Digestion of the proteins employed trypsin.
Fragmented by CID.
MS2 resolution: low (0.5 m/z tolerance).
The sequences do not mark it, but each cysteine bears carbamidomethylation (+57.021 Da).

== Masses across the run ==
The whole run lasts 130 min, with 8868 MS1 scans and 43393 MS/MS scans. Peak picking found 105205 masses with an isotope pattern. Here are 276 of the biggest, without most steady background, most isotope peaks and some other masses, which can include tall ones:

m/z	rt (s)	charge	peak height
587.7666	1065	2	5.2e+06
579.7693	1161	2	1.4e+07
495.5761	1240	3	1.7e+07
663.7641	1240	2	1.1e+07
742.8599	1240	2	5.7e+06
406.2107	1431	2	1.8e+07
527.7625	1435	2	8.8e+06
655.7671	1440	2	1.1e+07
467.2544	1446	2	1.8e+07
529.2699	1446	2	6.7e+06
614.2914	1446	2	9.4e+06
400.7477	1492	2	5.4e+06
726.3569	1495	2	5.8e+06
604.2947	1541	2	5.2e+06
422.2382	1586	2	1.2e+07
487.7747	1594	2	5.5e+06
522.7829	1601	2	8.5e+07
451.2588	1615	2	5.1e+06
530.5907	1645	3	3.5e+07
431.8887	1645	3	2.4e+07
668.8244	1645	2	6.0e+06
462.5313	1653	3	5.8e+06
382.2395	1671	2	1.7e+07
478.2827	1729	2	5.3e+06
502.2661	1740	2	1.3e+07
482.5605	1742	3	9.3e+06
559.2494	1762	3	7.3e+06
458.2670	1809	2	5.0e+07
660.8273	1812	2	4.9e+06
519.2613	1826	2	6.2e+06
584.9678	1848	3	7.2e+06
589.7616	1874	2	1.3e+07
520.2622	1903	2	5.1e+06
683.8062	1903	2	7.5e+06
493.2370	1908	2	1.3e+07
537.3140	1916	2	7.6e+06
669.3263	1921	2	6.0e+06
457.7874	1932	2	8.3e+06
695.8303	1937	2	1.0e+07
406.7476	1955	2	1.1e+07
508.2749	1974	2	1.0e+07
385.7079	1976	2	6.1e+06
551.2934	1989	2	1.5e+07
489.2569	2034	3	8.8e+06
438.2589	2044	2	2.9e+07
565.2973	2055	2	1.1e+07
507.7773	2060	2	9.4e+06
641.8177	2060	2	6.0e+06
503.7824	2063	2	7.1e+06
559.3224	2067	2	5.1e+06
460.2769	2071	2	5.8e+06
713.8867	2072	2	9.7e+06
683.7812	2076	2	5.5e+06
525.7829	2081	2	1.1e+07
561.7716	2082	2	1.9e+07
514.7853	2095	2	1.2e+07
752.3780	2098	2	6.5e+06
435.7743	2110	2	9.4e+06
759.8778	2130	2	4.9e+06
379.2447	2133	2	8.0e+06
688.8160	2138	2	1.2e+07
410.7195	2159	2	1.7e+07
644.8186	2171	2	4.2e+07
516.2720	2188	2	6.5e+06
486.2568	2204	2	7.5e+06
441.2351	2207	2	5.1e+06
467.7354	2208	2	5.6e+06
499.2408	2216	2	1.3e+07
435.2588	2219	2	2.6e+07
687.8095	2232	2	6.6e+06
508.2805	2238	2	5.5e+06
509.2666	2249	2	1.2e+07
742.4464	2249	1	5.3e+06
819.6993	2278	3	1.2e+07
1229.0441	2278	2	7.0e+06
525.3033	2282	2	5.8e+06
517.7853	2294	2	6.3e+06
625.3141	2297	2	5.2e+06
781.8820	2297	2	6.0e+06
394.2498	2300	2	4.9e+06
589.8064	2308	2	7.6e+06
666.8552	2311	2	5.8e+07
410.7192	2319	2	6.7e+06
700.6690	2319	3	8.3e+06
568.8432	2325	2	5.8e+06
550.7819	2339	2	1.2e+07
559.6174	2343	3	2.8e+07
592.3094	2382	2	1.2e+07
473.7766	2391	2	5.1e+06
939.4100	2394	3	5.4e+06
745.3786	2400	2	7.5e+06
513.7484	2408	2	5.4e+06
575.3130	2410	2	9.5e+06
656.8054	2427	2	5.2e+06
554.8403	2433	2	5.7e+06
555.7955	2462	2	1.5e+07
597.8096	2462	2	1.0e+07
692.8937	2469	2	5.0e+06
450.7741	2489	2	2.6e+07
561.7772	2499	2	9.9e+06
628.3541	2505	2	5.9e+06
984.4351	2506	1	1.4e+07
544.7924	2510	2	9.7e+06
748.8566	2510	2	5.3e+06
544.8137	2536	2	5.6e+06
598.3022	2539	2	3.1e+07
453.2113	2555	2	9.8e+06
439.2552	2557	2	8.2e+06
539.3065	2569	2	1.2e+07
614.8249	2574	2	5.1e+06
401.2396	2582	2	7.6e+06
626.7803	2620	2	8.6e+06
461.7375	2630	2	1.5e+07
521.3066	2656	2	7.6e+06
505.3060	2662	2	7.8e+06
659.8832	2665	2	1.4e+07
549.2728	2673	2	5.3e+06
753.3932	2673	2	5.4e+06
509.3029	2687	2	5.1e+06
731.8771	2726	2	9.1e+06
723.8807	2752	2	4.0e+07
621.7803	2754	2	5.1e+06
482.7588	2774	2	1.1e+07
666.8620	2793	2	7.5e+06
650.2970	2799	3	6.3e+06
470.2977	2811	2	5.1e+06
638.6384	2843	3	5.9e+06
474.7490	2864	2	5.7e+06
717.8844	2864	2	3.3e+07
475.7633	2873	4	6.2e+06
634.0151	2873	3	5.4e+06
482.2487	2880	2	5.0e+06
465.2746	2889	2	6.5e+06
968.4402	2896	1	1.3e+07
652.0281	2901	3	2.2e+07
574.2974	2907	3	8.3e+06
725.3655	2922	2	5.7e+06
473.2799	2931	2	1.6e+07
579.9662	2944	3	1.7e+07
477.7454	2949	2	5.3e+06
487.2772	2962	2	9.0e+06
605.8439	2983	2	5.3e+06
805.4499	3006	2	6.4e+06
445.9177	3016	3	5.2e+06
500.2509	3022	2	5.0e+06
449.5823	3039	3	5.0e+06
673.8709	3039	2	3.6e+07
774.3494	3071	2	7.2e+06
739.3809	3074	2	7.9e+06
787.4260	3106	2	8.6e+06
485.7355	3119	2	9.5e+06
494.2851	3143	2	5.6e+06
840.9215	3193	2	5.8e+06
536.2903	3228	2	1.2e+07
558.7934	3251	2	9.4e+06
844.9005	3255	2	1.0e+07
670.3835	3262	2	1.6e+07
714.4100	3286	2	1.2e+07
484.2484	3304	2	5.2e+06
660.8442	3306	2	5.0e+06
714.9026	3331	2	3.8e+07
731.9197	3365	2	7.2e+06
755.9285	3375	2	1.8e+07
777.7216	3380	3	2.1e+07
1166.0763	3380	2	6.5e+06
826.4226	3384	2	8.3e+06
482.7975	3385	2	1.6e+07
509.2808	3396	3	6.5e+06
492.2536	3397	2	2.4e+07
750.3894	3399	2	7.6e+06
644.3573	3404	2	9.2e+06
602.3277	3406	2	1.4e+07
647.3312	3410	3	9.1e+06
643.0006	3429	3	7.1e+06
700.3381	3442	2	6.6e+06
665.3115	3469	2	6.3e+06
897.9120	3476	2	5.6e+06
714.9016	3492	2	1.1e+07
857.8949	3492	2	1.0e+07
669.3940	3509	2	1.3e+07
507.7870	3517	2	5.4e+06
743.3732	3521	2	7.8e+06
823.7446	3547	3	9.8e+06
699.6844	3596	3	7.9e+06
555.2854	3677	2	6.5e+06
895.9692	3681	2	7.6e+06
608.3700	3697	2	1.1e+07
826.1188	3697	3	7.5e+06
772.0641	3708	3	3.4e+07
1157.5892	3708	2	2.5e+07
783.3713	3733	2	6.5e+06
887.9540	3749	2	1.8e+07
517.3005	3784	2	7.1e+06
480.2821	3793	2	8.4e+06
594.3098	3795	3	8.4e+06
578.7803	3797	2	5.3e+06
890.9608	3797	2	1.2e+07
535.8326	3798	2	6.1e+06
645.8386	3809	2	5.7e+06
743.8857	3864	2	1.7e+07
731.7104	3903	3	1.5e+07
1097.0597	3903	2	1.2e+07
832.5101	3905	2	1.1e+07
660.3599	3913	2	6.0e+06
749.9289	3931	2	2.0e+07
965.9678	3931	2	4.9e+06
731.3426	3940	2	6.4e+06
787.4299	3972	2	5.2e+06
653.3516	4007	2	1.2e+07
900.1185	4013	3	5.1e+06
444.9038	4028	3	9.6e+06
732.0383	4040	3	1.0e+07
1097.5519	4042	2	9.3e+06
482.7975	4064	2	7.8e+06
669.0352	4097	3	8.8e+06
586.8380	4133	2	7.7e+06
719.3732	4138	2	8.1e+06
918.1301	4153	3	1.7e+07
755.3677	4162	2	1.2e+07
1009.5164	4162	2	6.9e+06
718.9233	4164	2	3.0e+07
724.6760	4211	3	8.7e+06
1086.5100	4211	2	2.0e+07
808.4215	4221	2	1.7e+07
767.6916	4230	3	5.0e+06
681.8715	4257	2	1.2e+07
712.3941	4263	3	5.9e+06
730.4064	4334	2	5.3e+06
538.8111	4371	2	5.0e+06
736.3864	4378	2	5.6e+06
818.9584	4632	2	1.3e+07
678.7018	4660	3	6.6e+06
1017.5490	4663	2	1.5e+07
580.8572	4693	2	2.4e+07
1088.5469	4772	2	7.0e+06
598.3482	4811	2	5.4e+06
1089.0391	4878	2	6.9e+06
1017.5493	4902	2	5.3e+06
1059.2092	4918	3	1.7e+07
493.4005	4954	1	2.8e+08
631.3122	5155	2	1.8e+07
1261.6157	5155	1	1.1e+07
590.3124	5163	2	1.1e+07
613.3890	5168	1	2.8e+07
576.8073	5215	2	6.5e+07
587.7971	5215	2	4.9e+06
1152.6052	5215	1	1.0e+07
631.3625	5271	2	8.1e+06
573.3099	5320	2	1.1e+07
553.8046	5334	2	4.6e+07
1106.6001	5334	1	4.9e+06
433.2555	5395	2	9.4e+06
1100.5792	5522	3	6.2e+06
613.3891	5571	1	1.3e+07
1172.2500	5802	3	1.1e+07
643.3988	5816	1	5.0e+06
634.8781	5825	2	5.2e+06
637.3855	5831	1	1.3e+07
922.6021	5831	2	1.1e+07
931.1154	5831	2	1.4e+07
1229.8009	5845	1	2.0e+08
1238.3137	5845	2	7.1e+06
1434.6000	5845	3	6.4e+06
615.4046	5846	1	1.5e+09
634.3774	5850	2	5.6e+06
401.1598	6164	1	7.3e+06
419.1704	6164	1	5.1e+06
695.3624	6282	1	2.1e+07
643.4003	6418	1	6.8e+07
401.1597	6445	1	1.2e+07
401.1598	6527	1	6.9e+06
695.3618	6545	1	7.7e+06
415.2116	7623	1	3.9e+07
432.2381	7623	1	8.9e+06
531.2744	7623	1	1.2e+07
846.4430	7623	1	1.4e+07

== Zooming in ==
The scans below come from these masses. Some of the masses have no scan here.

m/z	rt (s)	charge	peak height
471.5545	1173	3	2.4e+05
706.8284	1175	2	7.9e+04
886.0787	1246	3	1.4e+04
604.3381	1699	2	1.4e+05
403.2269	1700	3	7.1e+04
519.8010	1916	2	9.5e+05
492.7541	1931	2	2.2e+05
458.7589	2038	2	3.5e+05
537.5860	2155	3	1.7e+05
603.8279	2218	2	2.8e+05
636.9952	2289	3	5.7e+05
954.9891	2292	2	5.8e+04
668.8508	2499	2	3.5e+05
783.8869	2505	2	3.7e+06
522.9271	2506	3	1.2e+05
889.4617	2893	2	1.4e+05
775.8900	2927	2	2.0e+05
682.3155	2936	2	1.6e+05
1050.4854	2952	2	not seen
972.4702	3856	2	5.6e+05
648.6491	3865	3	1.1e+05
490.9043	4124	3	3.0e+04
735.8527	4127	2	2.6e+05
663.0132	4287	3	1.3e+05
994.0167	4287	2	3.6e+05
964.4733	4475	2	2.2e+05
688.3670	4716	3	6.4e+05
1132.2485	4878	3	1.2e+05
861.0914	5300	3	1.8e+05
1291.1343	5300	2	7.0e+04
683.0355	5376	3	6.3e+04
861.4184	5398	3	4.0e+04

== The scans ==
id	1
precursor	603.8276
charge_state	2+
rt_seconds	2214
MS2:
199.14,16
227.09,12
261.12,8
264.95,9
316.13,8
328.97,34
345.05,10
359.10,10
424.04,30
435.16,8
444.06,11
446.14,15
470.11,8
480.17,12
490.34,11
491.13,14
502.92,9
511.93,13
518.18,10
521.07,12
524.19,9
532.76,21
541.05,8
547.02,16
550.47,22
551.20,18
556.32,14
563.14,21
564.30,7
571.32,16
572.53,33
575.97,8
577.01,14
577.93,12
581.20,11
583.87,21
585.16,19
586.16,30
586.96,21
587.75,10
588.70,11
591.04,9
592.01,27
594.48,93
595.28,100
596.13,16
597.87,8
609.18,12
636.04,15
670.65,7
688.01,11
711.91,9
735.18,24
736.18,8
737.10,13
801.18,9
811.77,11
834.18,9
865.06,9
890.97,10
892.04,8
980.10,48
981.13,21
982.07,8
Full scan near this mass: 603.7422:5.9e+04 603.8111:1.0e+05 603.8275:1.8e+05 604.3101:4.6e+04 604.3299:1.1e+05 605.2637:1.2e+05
Suggested sequence: LIDQQYSAIR
Probability correct: 99%
Competing matches: none
Annotation: 595.28 parent-H2O++, 980.10 y8, 981.13 y8 iso1, 199.14 a2, 446.14 y4, 609.18 y5, 227.09 b2, 581.20 b5-NH3, 359.10 y3, 470.11 b4

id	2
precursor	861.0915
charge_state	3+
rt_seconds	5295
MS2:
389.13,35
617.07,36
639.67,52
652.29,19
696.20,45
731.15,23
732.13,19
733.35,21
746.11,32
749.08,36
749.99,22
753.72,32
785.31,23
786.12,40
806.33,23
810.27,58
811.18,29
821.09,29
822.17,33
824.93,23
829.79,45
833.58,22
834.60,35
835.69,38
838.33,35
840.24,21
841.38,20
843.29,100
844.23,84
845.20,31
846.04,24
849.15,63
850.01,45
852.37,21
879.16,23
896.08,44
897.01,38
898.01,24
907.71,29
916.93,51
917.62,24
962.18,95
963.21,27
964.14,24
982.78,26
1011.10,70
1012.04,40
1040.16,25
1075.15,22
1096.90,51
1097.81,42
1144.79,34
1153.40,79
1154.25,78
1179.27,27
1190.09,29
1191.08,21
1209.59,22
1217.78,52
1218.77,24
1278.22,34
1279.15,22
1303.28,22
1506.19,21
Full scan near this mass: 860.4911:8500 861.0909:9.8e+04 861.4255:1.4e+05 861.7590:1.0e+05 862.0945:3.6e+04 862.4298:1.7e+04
Suggested sequence: VYDNGSIFDPAVLDLTDEDLLEK
Probability correct: 99%
Competing matches: none
Annotation: 843.29 y15++, 962.18 y8, 1153.40 b21++, 1011.10 b9, 810.27 b15++, 1217.78 b22++, 639.67 b12++, 1096.90 b20++, 916.93 y16++, 696.20 b13++, 896.08 b8, 1012.04 b9 iso1, 786.12 y14++, 617.07 y5, 749.08 b7, 389.13 y3, 1278.22 b12, 753.72 b14++, 746.11 y6, 907.71 y16-H2O++, 1190.09 y10, 963.21 y8 iso1, 1179.27 b11, 982.78 b18++, 1040.16 b19++, 731.15 b7-H2O, 879.16 b8-NH3, 1075.15 y9, 1303.28 y11, 749.99 b7 iso1, 1279.15 b12 iso1, 1191.08 y10 iso1, 652.29 y11++

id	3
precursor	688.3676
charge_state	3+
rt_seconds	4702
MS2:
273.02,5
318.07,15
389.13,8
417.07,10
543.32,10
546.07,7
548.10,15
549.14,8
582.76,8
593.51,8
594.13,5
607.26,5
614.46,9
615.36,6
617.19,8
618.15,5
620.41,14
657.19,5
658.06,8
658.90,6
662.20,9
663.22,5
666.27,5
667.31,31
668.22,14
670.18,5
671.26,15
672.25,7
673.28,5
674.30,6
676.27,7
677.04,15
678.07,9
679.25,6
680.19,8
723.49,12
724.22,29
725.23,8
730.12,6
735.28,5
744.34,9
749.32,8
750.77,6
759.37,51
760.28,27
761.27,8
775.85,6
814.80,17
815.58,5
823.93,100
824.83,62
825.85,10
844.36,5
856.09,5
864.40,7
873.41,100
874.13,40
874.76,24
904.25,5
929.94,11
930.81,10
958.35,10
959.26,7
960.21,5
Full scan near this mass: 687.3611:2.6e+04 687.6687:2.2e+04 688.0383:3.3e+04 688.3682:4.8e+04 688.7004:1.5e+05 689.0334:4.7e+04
Suggested sequence: FGIVEALM[Oxidation]TTVHSITATQK
Probability correct: 99%
Competing matches: none
Annotation: 823.93 y15++, 873.41 y16++, 759.37 y14++, 667.31 y12++, 724.22 y13++, 814.80 y15-H2O++, 548.10 y5, 318.07 b3, 620.41 y17+++, 929.94 y17++, 417.07 b4, 543.32 y10++, 958.35 y18++, 389.13 a4, 749.32 b14-H2O++, 593.51 y11++, 617.19 b6, 546.07 b5, 844.36 b16++

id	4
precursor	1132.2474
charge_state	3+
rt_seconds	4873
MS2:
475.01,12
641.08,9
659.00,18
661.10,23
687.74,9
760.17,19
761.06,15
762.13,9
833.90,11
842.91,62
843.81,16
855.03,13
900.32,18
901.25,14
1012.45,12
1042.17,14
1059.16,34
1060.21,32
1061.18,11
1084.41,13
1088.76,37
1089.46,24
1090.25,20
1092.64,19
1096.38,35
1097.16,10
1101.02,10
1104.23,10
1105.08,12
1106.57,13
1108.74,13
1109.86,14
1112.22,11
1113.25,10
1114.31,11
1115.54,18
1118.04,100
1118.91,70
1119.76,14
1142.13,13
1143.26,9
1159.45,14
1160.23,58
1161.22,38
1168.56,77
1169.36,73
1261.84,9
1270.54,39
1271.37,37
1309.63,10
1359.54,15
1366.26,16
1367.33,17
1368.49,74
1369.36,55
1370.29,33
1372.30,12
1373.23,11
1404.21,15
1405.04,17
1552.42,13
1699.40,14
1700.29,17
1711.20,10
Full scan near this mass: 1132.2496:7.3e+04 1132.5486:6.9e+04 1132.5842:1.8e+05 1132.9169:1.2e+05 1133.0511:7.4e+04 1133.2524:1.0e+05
Suggested sequence: AASASAEAPVGFTPPQLDPNTPSPIFAGSTGGLLR
Probability correct: 90%
Competing matches: none
Annotation: 1118.04 y22++, 1168.56 y23++, 1368.49 y27++, 842.91 y17++, 1160.23 b13, 1270.54 y25++, 1161.22 b13 iso1, 1059.16 b12, 760.17 y8, 900.32 y18++, 659.00 b8, 1404.21 y28++, 1359.54 y27-H2O++, 1159.45 y23-H2O++, 855.03 b10, 1372.30 y14, 1373.23 y14 iso1, 833.90 y17-H2O++, 1104.23 b23++, 641.08 b8-H2O

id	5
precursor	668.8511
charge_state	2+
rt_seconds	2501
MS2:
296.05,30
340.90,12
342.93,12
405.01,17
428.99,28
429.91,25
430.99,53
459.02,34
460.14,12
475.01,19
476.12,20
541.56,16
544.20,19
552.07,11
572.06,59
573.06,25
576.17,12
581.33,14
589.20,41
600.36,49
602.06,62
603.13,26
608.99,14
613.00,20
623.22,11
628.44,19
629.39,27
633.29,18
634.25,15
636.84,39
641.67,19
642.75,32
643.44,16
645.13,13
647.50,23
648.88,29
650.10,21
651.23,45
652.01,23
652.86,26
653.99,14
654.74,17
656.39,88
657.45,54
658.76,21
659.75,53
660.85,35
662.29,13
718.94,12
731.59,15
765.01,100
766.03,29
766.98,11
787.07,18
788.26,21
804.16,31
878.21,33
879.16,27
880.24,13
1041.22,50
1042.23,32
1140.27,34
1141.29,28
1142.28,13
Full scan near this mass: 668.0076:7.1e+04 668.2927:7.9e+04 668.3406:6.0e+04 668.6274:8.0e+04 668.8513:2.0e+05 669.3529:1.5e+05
Suggested sequence: PVVYLVNM[Oxidation]TER
Probability correct: 98%
Competing matches: none
Annotation: 765.01 y6, 572.06 b5, 659.75 parent-H2O++, 1041.22 y8, 1140.27 y9, 459.02 b4, 878.21 y7, 1042.23 y8 iso1, 296.05 b3, 766.03 y6 iso1, 1141.29 y9 iso1, 573.06 b5 iso1, 405.01 y3, 460.14 b4 iso1, 552.07 y4

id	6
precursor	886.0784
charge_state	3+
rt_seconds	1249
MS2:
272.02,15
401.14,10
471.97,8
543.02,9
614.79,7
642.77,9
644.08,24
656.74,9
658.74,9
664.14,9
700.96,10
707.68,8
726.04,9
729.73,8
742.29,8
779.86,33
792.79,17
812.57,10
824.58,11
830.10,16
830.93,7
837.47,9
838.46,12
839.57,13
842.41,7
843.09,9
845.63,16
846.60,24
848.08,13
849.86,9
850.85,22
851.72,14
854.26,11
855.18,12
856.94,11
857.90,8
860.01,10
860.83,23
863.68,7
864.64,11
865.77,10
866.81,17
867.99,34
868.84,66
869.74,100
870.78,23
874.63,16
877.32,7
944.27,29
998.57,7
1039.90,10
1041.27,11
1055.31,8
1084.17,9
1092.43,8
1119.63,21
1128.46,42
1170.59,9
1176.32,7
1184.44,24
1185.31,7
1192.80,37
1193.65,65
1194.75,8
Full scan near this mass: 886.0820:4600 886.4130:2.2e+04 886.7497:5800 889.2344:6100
Suggested sequence: KPAAETGAQADQSSNQQNGETAAEPR
Probability correct: 90%
Competing matches: none
Annotation: 1128.46 b23++, 1192.80 b24++, 944.27 y9, 644.08 y6, 792.79 b16++, 830.10 y8, 272.02 y2, 856.94 b17++, 854.26 b9, 401.14 y3, 726.04 b8, 543.02 y5, 1055.31 y10-NH3, 471.97 y4, 830.93 y8 iso1

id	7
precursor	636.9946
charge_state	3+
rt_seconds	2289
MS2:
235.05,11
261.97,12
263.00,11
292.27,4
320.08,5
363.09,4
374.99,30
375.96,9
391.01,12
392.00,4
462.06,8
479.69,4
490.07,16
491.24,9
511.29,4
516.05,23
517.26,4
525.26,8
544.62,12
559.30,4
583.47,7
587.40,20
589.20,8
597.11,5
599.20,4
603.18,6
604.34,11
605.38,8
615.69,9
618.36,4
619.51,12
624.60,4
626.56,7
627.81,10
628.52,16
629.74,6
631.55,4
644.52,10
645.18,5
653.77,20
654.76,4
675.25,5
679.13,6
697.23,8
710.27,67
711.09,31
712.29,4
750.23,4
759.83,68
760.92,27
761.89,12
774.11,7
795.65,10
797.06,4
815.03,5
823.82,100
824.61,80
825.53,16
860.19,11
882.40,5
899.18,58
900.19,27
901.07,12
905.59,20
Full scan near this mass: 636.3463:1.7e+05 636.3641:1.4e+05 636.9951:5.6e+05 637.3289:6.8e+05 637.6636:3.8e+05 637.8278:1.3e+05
Suggested sequence: VYGAVLEKPSDAYPNASK
Probability correct: 99%
Competing matches: none
Annotation: 823.82 y16++, 759.83 y14++, 710.27 y13++, 516.05 y5, 653.77 y12++, 905.59 y17++, 490.07 b5, 391.01 b4, 235.05 a2, 860.19 b8, 795.65 y15++, 615.69 b12++, 589.20 y11++, 697.23 b13++, 525.26 y10++, 679.13 y6, 603.18 b6, 320.08 b3, 392.00 b4 iso1, 750.23 y7

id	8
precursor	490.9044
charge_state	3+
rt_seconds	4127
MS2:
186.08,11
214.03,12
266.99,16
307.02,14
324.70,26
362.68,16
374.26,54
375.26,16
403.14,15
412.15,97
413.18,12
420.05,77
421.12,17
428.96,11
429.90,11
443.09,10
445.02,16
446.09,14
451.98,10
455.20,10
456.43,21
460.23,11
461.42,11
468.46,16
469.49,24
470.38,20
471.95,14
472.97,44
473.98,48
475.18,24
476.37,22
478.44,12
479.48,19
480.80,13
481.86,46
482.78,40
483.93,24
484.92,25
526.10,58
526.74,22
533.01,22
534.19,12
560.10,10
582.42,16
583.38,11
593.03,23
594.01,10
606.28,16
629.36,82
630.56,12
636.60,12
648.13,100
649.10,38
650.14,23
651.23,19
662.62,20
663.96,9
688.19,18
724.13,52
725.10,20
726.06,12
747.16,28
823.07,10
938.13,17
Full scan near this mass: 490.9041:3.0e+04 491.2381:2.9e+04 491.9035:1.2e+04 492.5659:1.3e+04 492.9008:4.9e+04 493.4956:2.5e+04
Suggested sequence: NVTDYMVDIICK
Probability correct: 99%
Competing matches: none
Annotation: 648.13 y5, 412.15 b7++, 629.36 y10++, 420.05 y3, 526.10 b9++, 374.26 y6++, 724.13 b6, 649.10 y5 iso1, 747.16 y6, 484.92 parent-H2O+++, 469.49 b8++, 593.03 b5, 533.01 y4, 725.10 b6 iso1, 662.62 b11++, 938.13 b8, 421.12 y3 iso1, 362.68 b6++, 266.99 y4++, 307.02 y2, 214.03 b2, 594.01 b5 iso1

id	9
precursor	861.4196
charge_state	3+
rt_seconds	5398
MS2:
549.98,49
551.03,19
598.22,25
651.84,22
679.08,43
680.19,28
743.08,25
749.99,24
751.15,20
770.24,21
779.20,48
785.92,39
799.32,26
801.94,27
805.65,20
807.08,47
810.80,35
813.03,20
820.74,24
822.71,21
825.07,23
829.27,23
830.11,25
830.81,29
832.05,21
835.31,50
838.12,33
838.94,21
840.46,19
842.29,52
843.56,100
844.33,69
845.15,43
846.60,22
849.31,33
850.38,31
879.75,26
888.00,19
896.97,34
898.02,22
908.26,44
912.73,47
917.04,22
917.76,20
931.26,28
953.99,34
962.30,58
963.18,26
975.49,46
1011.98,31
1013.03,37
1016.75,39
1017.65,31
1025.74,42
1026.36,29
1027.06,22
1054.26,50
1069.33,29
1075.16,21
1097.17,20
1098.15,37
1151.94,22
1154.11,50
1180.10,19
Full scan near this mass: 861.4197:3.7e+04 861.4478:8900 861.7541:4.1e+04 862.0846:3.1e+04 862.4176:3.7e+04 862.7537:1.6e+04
Relative to scan 2, the neutral mass is about 0.98 Da heavier. The peaks in common include that scan's y8, y14++, y15++ and y16++.
Suggested sequence: VYDN[Deamidated]GSIFDPAVLDLTDEDLLEK
Probability correct: 50%
Competing matches: none
Annotation: 843.56 y15++, 962.30 y8, 1154.11 b21++, 549.98 b5, 1016.75 y18++, 785.92 y14++, 810.80 b15++, 801.94 b15-H2O++, 963.18 y8 iso1, 749.99 b7, 917.04 y16++, 551.03 b5 iso1

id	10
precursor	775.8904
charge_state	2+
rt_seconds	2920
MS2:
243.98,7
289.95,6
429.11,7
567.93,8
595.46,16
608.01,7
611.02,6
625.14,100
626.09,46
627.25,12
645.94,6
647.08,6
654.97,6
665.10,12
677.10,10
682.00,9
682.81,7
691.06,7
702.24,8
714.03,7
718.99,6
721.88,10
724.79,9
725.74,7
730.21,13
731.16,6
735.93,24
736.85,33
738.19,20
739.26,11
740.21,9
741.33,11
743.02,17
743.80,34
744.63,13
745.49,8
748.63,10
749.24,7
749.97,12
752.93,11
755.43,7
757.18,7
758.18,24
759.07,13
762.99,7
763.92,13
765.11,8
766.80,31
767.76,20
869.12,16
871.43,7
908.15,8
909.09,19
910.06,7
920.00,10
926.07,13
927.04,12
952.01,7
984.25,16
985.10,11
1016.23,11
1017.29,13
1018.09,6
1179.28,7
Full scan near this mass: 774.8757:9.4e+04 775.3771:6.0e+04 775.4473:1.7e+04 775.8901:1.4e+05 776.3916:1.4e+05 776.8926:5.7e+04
Suggested sequence: LGSNYM[Oxidation]MLPVNAPK
Probability correct: 95%
Competing matches: none
Annotation: 625.14 y6, 626.09 y6 iso1, 766.80 parent-H2O++, 738.19 y7, 909.09 b8-NH3, 869.12 y8, 926.07 b8, 665.10 b6-NH3, 1016.23 y9, 739.26 y7 iso1, 682.00 b6, 908.15 b8-H2O, 1179.28 y10, 608.01 y6-NH3, 243.98 y2, 429.11 y4, 910.06 b8-NH3 iso1, 647.08 y11++

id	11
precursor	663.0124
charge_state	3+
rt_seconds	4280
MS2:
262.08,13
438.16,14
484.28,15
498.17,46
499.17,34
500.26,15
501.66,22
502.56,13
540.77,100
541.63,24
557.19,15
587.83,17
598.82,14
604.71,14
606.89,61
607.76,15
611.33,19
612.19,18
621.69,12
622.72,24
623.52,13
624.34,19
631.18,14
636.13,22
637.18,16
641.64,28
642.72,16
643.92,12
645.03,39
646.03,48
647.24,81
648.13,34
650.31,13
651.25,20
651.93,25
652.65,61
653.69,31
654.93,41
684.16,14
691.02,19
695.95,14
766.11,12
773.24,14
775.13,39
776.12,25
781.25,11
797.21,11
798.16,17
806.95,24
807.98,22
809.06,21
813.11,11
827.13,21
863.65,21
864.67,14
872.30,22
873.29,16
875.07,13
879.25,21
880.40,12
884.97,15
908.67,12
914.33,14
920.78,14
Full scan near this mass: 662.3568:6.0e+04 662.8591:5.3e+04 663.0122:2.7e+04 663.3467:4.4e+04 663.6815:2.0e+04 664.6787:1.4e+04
Suggested sequence: SLIEQIETAQVEDGVLDK
Probability correct: 90%
Competing matches: none
Annotation: 606.89 b11++, 652.65 y12++, 775.13 y7, 776.12 y7 iso1, 806.95 b15++, 863.65 b16++, 587.83 y11++, 773.24 y14++, 262.08 y2

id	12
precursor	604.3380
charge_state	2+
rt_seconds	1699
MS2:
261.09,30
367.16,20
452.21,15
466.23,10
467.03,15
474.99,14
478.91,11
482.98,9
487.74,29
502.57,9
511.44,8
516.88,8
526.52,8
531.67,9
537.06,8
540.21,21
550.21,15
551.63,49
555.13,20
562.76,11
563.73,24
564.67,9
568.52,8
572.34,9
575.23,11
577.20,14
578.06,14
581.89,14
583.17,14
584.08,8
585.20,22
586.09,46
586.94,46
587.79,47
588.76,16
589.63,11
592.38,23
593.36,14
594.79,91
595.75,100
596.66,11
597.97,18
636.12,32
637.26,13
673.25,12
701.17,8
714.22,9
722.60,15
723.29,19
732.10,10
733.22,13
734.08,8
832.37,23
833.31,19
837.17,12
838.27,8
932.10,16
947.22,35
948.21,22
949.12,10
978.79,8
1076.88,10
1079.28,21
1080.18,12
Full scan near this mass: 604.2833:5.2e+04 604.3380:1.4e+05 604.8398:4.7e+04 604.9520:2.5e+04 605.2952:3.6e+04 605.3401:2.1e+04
Suggested sequence: KTNYLIVDNK
Probability correct: 98%
Competing matches: none
Annotation: 947.22 b8, 261.09 y2, 832.37 b7, 948.21 b8 iso1, 1079.28 y9, 540.21 y9++, 474.99 y4, 733.22 b6, 1080.18 y9 iso1, 701.17 y6

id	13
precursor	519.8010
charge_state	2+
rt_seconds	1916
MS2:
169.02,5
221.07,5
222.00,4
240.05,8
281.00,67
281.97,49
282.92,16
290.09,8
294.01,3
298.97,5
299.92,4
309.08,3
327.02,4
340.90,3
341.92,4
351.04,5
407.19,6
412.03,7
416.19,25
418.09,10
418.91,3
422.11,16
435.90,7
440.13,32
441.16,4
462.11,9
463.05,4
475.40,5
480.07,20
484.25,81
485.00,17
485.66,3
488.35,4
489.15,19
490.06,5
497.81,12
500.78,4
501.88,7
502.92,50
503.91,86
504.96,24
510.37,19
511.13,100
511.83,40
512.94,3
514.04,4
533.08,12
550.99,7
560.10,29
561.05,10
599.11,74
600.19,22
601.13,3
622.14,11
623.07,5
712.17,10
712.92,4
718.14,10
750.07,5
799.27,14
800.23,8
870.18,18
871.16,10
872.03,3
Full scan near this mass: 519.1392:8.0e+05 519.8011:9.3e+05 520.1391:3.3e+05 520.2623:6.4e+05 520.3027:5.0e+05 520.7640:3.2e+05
Suggested sequence: APASLPNQLK
Probability correct: 98%
Competing matches: none
Annotation: 484.25 y9++, 599.11 y5, 440.13 b5, 600.19 y5 iso1, 870.18 y8, 485.00 y4-NH3, 422.11 b5-H2O, 799.27 y7, 712.17 y6, 871.16 y8 iso1, 240.05 b3, 800.23 y7 iso1, 412.03 a5, 298.97 a4, 169.02 b2, 441.16 b5 iso1, 327.02 b4, 309.08 b4-H2O

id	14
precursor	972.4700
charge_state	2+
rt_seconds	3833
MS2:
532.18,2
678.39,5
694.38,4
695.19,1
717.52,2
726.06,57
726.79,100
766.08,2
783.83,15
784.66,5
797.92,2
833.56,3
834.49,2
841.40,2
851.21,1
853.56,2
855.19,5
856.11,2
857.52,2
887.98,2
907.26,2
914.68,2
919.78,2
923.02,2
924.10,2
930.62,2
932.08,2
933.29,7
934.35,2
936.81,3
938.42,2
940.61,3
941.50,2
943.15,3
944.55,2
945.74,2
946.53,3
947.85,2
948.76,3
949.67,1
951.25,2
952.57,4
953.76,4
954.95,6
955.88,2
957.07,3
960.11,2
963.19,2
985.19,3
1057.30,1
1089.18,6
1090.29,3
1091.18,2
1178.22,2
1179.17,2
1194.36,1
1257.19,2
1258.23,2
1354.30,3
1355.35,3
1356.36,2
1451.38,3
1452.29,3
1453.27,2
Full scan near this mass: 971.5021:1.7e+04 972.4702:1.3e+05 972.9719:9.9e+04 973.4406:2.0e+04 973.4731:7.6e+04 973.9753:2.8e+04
Suggested sequence: DYVDPPPAPLIDM[Oxidation]DELK
Probability correct: 99%
Competing matches: none
Annotation: 726.79 y13++, 1089.18 y9, 855.19 b8, 1452.29 y13 iso1, 1451.38 y13, 1090.29 y9 iso1, 963.19 parent-H2O++, 914.68 y16++, 856.11 b8 iso1

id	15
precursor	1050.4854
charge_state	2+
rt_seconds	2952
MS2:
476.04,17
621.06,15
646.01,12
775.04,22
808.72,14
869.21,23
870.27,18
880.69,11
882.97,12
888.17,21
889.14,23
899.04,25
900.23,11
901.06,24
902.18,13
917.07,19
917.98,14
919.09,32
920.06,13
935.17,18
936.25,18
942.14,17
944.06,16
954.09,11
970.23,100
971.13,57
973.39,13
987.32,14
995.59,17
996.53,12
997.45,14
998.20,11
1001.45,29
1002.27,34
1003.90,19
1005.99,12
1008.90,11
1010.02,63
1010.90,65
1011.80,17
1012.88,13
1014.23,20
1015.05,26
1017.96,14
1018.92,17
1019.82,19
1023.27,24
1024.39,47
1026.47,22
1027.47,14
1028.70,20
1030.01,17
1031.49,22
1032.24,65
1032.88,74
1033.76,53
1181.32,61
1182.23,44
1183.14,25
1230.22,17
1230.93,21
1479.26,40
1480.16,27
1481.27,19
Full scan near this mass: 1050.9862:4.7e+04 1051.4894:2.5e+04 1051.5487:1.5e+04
Suggested sequence: ESSSDDPNSPPVIEAVDVDK
Probability correct: 90%
Competing matches: none
Annotation: 1181.32 y11, 1182.23 y11 iso1, 919.09 b9, 901.06 b9-H2O, 775.04 y7, 888.17 y8, 476.04 y4, 621.06 b6, 987.32 y9, 920.06 b9 iso1, 646.01 y6, 998.20 b10-H2O

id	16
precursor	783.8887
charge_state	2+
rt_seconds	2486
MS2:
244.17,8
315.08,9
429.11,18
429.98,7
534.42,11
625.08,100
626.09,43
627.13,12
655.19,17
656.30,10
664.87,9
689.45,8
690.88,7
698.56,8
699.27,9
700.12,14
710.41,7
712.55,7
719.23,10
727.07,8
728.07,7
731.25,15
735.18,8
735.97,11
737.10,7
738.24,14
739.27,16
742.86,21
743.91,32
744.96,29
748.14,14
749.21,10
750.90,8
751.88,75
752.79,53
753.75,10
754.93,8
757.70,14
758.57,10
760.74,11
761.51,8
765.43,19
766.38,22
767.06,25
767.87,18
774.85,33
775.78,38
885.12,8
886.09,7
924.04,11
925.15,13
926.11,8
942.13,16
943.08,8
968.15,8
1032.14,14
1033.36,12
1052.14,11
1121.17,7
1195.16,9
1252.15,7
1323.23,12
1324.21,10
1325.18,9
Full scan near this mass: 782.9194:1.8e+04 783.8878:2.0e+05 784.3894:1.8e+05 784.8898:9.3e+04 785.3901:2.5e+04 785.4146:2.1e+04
Relative to scan 10, this peptide measures about 16.00 Da heavier. Shared peaks include scan 10's y2, y4, y6 and y7. Shifted by that mass, divided by the ion's charge: scan 10's b8 to 942.13, y8 to 885.12, y9 to 1032.14, y10 to 1195.16, y11++ to 655.19.
Suggested sequence: LGSNYM[Oxidation]M[Oxidation]LPVNAPK
Probability correct: 99%
Competing matches: none
Annotation: 625.08 y6, 626.09 y6 iso1, 775.78 parent-NH3++, 774.85 parent-H2O++, 429.11 y4, 655.19 y11++, 942.13 b8, 1032.14 y9, 738.24 y7, 925.15 b8-NH3, 1323.23 b12, 924.04 b8-H2O, 1324.21 b12 iso1, 315.08 y3, 664.87 b6-NH3, 1195.16 y10, 885.12 y8, 698.56 y12++, 926.11 b8-NH3 iso1, 727.07 y13++, 943.08 b8 iso1, 244.17 y2, 1252.15 b11, 1121.17 b10-NH3, 429.98 y4 iso1

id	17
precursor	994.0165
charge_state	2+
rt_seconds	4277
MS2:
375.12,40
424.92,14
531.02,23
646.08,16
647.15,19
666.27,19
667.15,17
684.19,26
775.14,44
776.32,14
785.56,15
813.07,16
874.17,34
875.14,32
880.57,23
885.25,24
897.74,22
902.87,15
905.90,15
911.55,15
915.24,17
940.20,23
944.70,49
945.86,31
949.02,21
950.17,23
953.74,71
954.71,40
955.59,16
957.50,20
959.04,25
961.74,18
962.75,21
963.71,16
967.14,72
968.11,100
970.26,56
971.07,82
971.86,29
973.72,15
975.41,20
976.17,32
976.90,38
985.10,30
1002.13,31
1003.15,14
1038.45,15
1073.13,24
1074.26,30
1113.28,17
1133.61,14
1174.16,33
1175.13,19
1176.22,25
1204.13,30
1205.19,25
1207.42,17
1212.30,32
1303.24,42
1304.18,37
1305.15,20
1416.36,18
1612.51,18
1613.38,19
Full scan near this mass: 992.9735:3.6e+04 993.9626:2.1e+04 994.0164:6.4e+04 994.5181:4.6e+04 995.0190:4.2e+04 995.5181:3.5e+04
Suggested sequence: SLIEQIETAQVEDGVLDK
Probability correct: 99%
Competing matches: none
Annotation: 967.14 b9-H2O, 775.14 y7, 1303.24 y12, 375.12 y3, 1304.18 y12 iso1, 874.17 y8, 1174.16 y11, 1212.30 b11, 1002.13 y9, 684.19 b6, 1073.13 y10, 950.17 y17++, 531.02 y5, 666.27 b6-H2O, 1613.38 b15 iso1, 1175.13 y11 iso1, 1416.36 y13, 1612.51 b15, 1113.28 b10, 646.08 y6, 813.07 b7, 424.92 b4-H2O, 776.32 y7 iso1, 1003.15 y9 iso1

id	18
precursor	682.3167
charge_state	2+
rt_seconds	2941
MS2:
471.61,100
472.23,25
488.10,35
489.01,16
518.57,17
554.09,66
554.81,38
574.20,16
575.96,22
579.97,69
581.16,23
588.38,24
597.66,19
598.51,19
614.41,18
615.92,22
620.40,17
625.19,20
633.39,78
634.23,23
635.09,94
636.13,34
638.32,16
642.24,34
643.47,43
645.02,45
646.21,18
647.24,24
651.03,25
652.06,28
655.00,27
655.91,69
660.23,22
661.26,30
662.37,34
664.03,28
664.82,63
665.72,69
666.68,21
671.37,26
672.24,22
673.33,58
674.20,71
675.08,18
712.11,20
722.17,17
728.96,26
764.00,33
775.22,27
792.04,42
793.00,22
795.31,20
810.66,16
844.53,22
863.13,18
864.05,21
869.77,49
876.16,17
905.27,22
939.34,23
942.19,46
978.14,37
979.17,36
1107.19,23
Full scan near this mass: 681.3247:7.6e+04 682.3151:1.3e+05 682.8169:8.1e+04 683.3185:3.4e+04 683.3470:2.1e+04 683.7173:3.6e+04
Suggested sequence: GNDVDDIFNQAR
Probability correct: 90%
Competing matches: none
Annotation: 635.09 y5, 673.33 parent-H2O++, 978.14 y8, 488.10 y4, 636.13 y5 iso1, 728.96 b7, 615.92 b6, 712.11 b7-NH3, 863.13 y7, 876.16 b8

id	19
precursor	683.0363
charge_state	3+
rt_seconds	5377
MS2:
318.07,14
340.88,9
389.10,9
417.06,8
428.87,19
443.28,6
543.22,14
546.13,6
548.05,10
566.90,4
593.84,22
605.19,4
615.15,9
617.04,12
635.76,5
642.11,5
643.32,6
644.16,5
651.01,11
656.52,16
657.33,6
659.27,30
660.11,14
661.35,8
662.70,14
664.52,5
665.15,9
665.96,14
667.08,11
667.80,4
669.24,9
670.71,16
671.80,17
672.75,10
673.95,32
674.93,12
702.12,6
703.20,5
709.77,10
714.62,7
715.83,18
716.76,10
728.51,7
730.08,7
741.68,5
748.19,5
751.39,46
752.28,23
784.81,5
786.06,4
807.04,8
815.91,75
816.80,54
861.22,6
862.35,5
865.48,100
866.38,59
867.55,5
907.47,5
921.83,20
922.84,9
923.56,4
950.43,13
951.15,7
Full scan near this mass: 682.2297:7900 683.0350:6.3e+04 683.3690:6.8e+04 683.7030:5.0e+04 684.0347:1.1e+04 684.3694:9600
Compared with scan 3, the neutral mass is about 15.99 Da lighter. Shared peaks include scan 3's b3, b4, y10++ and y11++. Moved by the same mass, divided by the ion's charge: scan 3's y12++ to 659.27, y13++ to 715.83, y14++ to 751.39, y15++ to 815.91, y16++ to 865.48.
Suggested sequence: FGIVEALMTTVHSITATQK
Probability correct: 99%
Competing matches: none
Annotation: 865.48 y16++, 815.91 y15++, 751.39 y14++, 659.27 y12++, 593.84 y11++, 715.83 y13++, 318.07 b3, 543.22 y10++, 950.43 y18++, 615.15 y17+++, 417.06 b4, 643.32 y6-H2O, 443.28 y8++

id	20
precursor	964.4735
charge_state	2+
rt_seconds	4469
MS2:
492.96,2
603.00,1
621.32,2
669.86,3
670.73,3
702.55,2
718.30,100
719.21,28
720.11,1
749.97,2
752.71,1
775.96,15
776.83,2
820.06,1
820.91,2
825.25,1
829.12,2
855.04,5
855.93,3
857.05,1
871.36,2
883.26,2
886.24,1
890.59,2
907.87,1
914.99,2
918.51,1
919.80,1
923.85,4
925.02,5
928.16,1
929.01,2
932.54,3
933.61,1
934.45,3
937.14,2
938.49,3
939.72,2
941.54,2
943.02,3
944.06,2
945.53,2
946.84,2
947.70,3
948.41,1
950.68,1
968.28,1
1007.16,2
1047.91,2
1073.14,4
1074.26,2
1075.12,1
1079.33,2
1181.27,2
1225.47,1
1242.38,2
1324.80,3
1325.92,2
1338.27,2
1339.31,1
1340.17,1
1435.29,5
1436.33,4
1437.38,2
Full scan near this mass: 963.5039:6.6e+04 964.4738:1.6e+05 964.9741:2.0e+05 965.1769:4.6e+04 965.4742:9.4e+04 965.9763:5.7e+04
Against scan 14, this peptide measures about 15.99 Da lighter. Recurring here: that scan's b8. Moved by the same mass, divided by the ion's charge: that scan's y9 to 1073.14, y13 to 1435.29, y13++ to 718.30.
Suggested sequence: DYVDPPPAPLIDMDELK
Probability correct: 90%
Competing matches: none
Annotation: 718.30 y13++, 775.96 y14++, 1435.29 y13, 855.04 b8, 1436.33 y13 iso1, 1073.14 y9, 855.93 b8 iso1, 1338.27 y12, 1074.26 y9 iso1, 492.96 b4, 1339.31 y12 iso1

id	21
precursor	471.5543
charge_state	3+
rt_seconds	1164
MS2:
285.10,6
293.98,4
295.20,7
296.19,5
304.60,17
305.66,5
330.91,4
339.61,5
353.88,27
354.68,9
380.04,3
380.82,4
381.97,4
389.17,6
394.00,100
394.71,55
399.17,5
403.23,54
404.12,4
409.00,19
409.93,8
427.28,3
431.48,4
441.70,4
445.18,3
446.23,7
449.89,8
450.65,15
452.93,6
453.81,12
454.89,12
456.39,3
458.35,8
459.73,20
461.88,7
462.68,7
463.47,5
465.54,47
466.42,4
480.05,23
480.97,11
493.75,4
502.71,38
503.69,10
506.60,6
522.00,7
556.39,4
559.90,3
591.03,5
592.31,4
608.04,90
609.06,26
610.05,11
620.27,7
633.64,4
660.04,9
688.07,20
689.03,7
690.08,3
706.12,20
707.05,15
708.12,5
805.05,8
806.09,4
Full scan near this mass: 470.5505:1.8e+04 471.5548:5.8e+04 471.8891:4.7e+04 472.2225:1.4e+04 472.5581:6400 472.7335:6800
Suggested sequence: RYSDPSVQADM[Oxidation]K
Probability correct: 99%
Competing matches: none
Annotation: 394.00 b7-H2O++, 608.04 y5, 403.23 b7++, 465.54 parent-H2O+++, 502.71 b9++, 353.88 y6++ or b6++, 609.06 y5 iso1, 480.05 y4, 706.12 b6, 409.00 y3, 304.60 y5++, 805.05 b7, 522.00 b4, 293.98 y2, 806.09 b7 iso1, 633.64 b11++

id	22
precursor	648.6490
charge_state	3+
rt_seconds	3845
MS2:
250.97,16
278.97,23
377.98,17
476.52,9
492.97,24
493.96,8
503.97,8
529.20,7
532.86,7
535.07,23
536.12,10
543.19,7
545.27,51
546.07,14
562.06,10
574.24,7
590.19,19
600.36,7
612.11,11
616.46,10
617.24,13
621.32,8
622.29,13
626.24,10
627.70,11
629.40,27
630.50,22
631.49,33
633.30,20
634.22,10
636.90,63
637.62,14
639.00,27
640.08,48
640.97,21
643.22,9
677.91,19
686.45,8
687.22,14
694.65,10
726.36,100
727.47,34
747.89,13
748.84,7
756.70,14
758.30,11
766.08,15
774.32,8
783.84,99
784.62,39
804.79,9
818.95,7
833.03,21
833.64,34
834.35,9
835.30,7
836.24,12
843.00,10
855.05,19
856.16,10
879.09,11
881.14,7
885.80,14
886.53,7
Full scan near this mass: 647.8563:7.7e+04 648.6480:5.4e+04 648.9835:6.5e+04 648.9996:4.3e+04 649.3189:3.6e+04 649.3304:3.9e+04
Compared with scan 20, the neutral mass is about 15.99 Da heavier. Recurring here: scan 20's b4. Shifted by that mass, divided by the ion's charge: scan 20's y13++ to 726.36, y14++ to 783.84.
Suggested sequence: DYVDPPPAPLIDM[Oxidation]DELK
Probability correct: 99%
Competing matches: none
Annotation: 726.36 y13++, 783.84 y14++, 545.27 y9++, 833.64 y15++ or b15-H2O++, 629.40 y11++, 492.97 b4, 278.97 b2, 590.19 b5 or b11++, 677.91 y12++, 377.98 b3, 250.97 a2, 766.08 y6, 687.22 b6, 879.09 y7, 843.00 b15++, 476.52 b9++, 493.96 b4 iso1, 503.97 y4

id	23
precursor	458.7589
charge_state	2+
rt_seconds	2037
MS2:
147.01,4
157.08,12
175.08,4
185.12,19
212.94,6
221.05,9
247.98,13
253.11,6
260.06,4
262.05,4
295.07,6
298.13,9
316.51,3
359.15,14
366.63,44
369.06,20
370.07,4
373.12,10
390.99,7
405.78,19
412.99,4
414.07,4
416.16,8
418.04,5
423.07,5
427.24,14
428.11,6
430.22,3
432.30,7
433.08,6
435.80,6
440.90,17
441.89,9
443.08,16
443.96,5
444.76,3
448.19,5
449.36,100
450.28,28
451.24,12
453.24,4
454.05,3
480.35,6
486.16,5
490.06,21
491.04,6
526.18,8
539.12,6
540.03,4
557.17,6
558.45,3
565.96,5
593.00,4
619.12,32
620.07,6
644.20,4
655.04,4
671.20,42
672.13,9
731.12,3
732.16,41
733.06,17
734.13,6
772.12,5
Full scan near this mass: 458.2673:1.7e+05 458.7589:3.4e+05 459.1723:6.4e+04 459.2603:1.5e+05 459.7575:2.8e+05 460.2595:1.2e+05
Suggested sequence: ALLEVESR
Probability correct: 99%
Competing matches: none
Annotation: 449.36 parent-H2O++, 366.63 y6++, 732.16 y6, 619.12 y5, 490.06 y4, 185.12 b2, 733.06 y6 iso1, 427.24 b4, 157.08 a2 or y1-H2O, 373.12 y3-H2O, 298.13 b3, 526.18 b5, 390.99 y3, 620.07 y5 iso1, 491.04 y4 iso1, 175.08 y1, 262.05 y2

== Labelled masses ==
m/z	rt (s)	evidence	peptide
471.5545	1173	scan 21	RYSDPSVQADM[Oxidation]K
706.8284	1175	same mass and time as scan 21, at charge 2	RYSDPSVQADM[Oxidation]K
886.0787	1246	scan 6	KPAAETGAQADQSSNQQNGETAAEPR
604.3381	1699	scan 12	KTNYLIVDNK
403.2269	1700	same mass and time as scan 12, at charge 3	KTNYLIVDNK
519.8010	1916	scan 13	APASLPNQLK
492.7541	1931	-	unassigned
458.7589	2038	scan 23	ALLEVESR
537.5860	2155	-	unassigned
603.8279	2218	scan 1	LIDQQYSAIR
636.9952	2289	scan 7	VYGAVLEKPSDAYPNASK
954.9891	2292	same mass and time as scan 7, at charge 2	VYGAVLEKPSDAYPNASK
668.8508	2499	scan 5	PVVYLVNM[Oxidation]TER
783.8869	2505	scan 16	LGSNYM[Oxidation]M[Oxidation]LPVNAPK
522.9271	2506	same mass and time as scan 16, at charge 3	LGSNYM[Oxidation]M[Oxidation]LPVNAPK
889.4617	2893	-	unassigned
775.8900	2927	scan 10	LGSNYM[Oxidation]MLPVNAPK
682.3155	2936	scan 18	GNDVDDIFNQAR
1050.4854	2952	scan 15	ESSSDDPNSPPVIEAVDVDK
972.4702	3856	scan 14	DYVDPPPAPLIDM[Oxidation]DELK
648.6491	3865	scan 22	DYVDPPPAPLIDM[Oxidation]DELK
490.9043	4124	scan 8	NVTDYMVDIICK
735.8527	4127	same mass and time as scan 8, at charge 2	NVTDYMVDIICK
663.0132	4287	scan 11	SLIEQIETAQVEDGVLDK
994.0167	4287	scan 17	SLIEQIETAQVEDGVLDK
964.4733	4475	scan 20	DYVDPPPAPLIDMDELK
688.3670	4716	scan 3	FGIVEALM[Oxidation]TTVHSITATQK
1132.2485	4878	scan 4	AASASAEAPVGFTPPQLDPNTPSPIFAGSTGGLLR
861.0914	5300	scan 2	VYDNGSIFDPAVLDLTDEDLLEK
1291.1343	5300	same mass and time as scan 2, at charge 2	VYDNGSIFDPAVLDLTDEDLLEK
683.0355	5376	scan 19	FGIVEALMTTVHSITATQK
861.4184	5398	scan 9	VYDN[Deamidated]GSIFDPAVLDLTDEDLLEK (uncertain)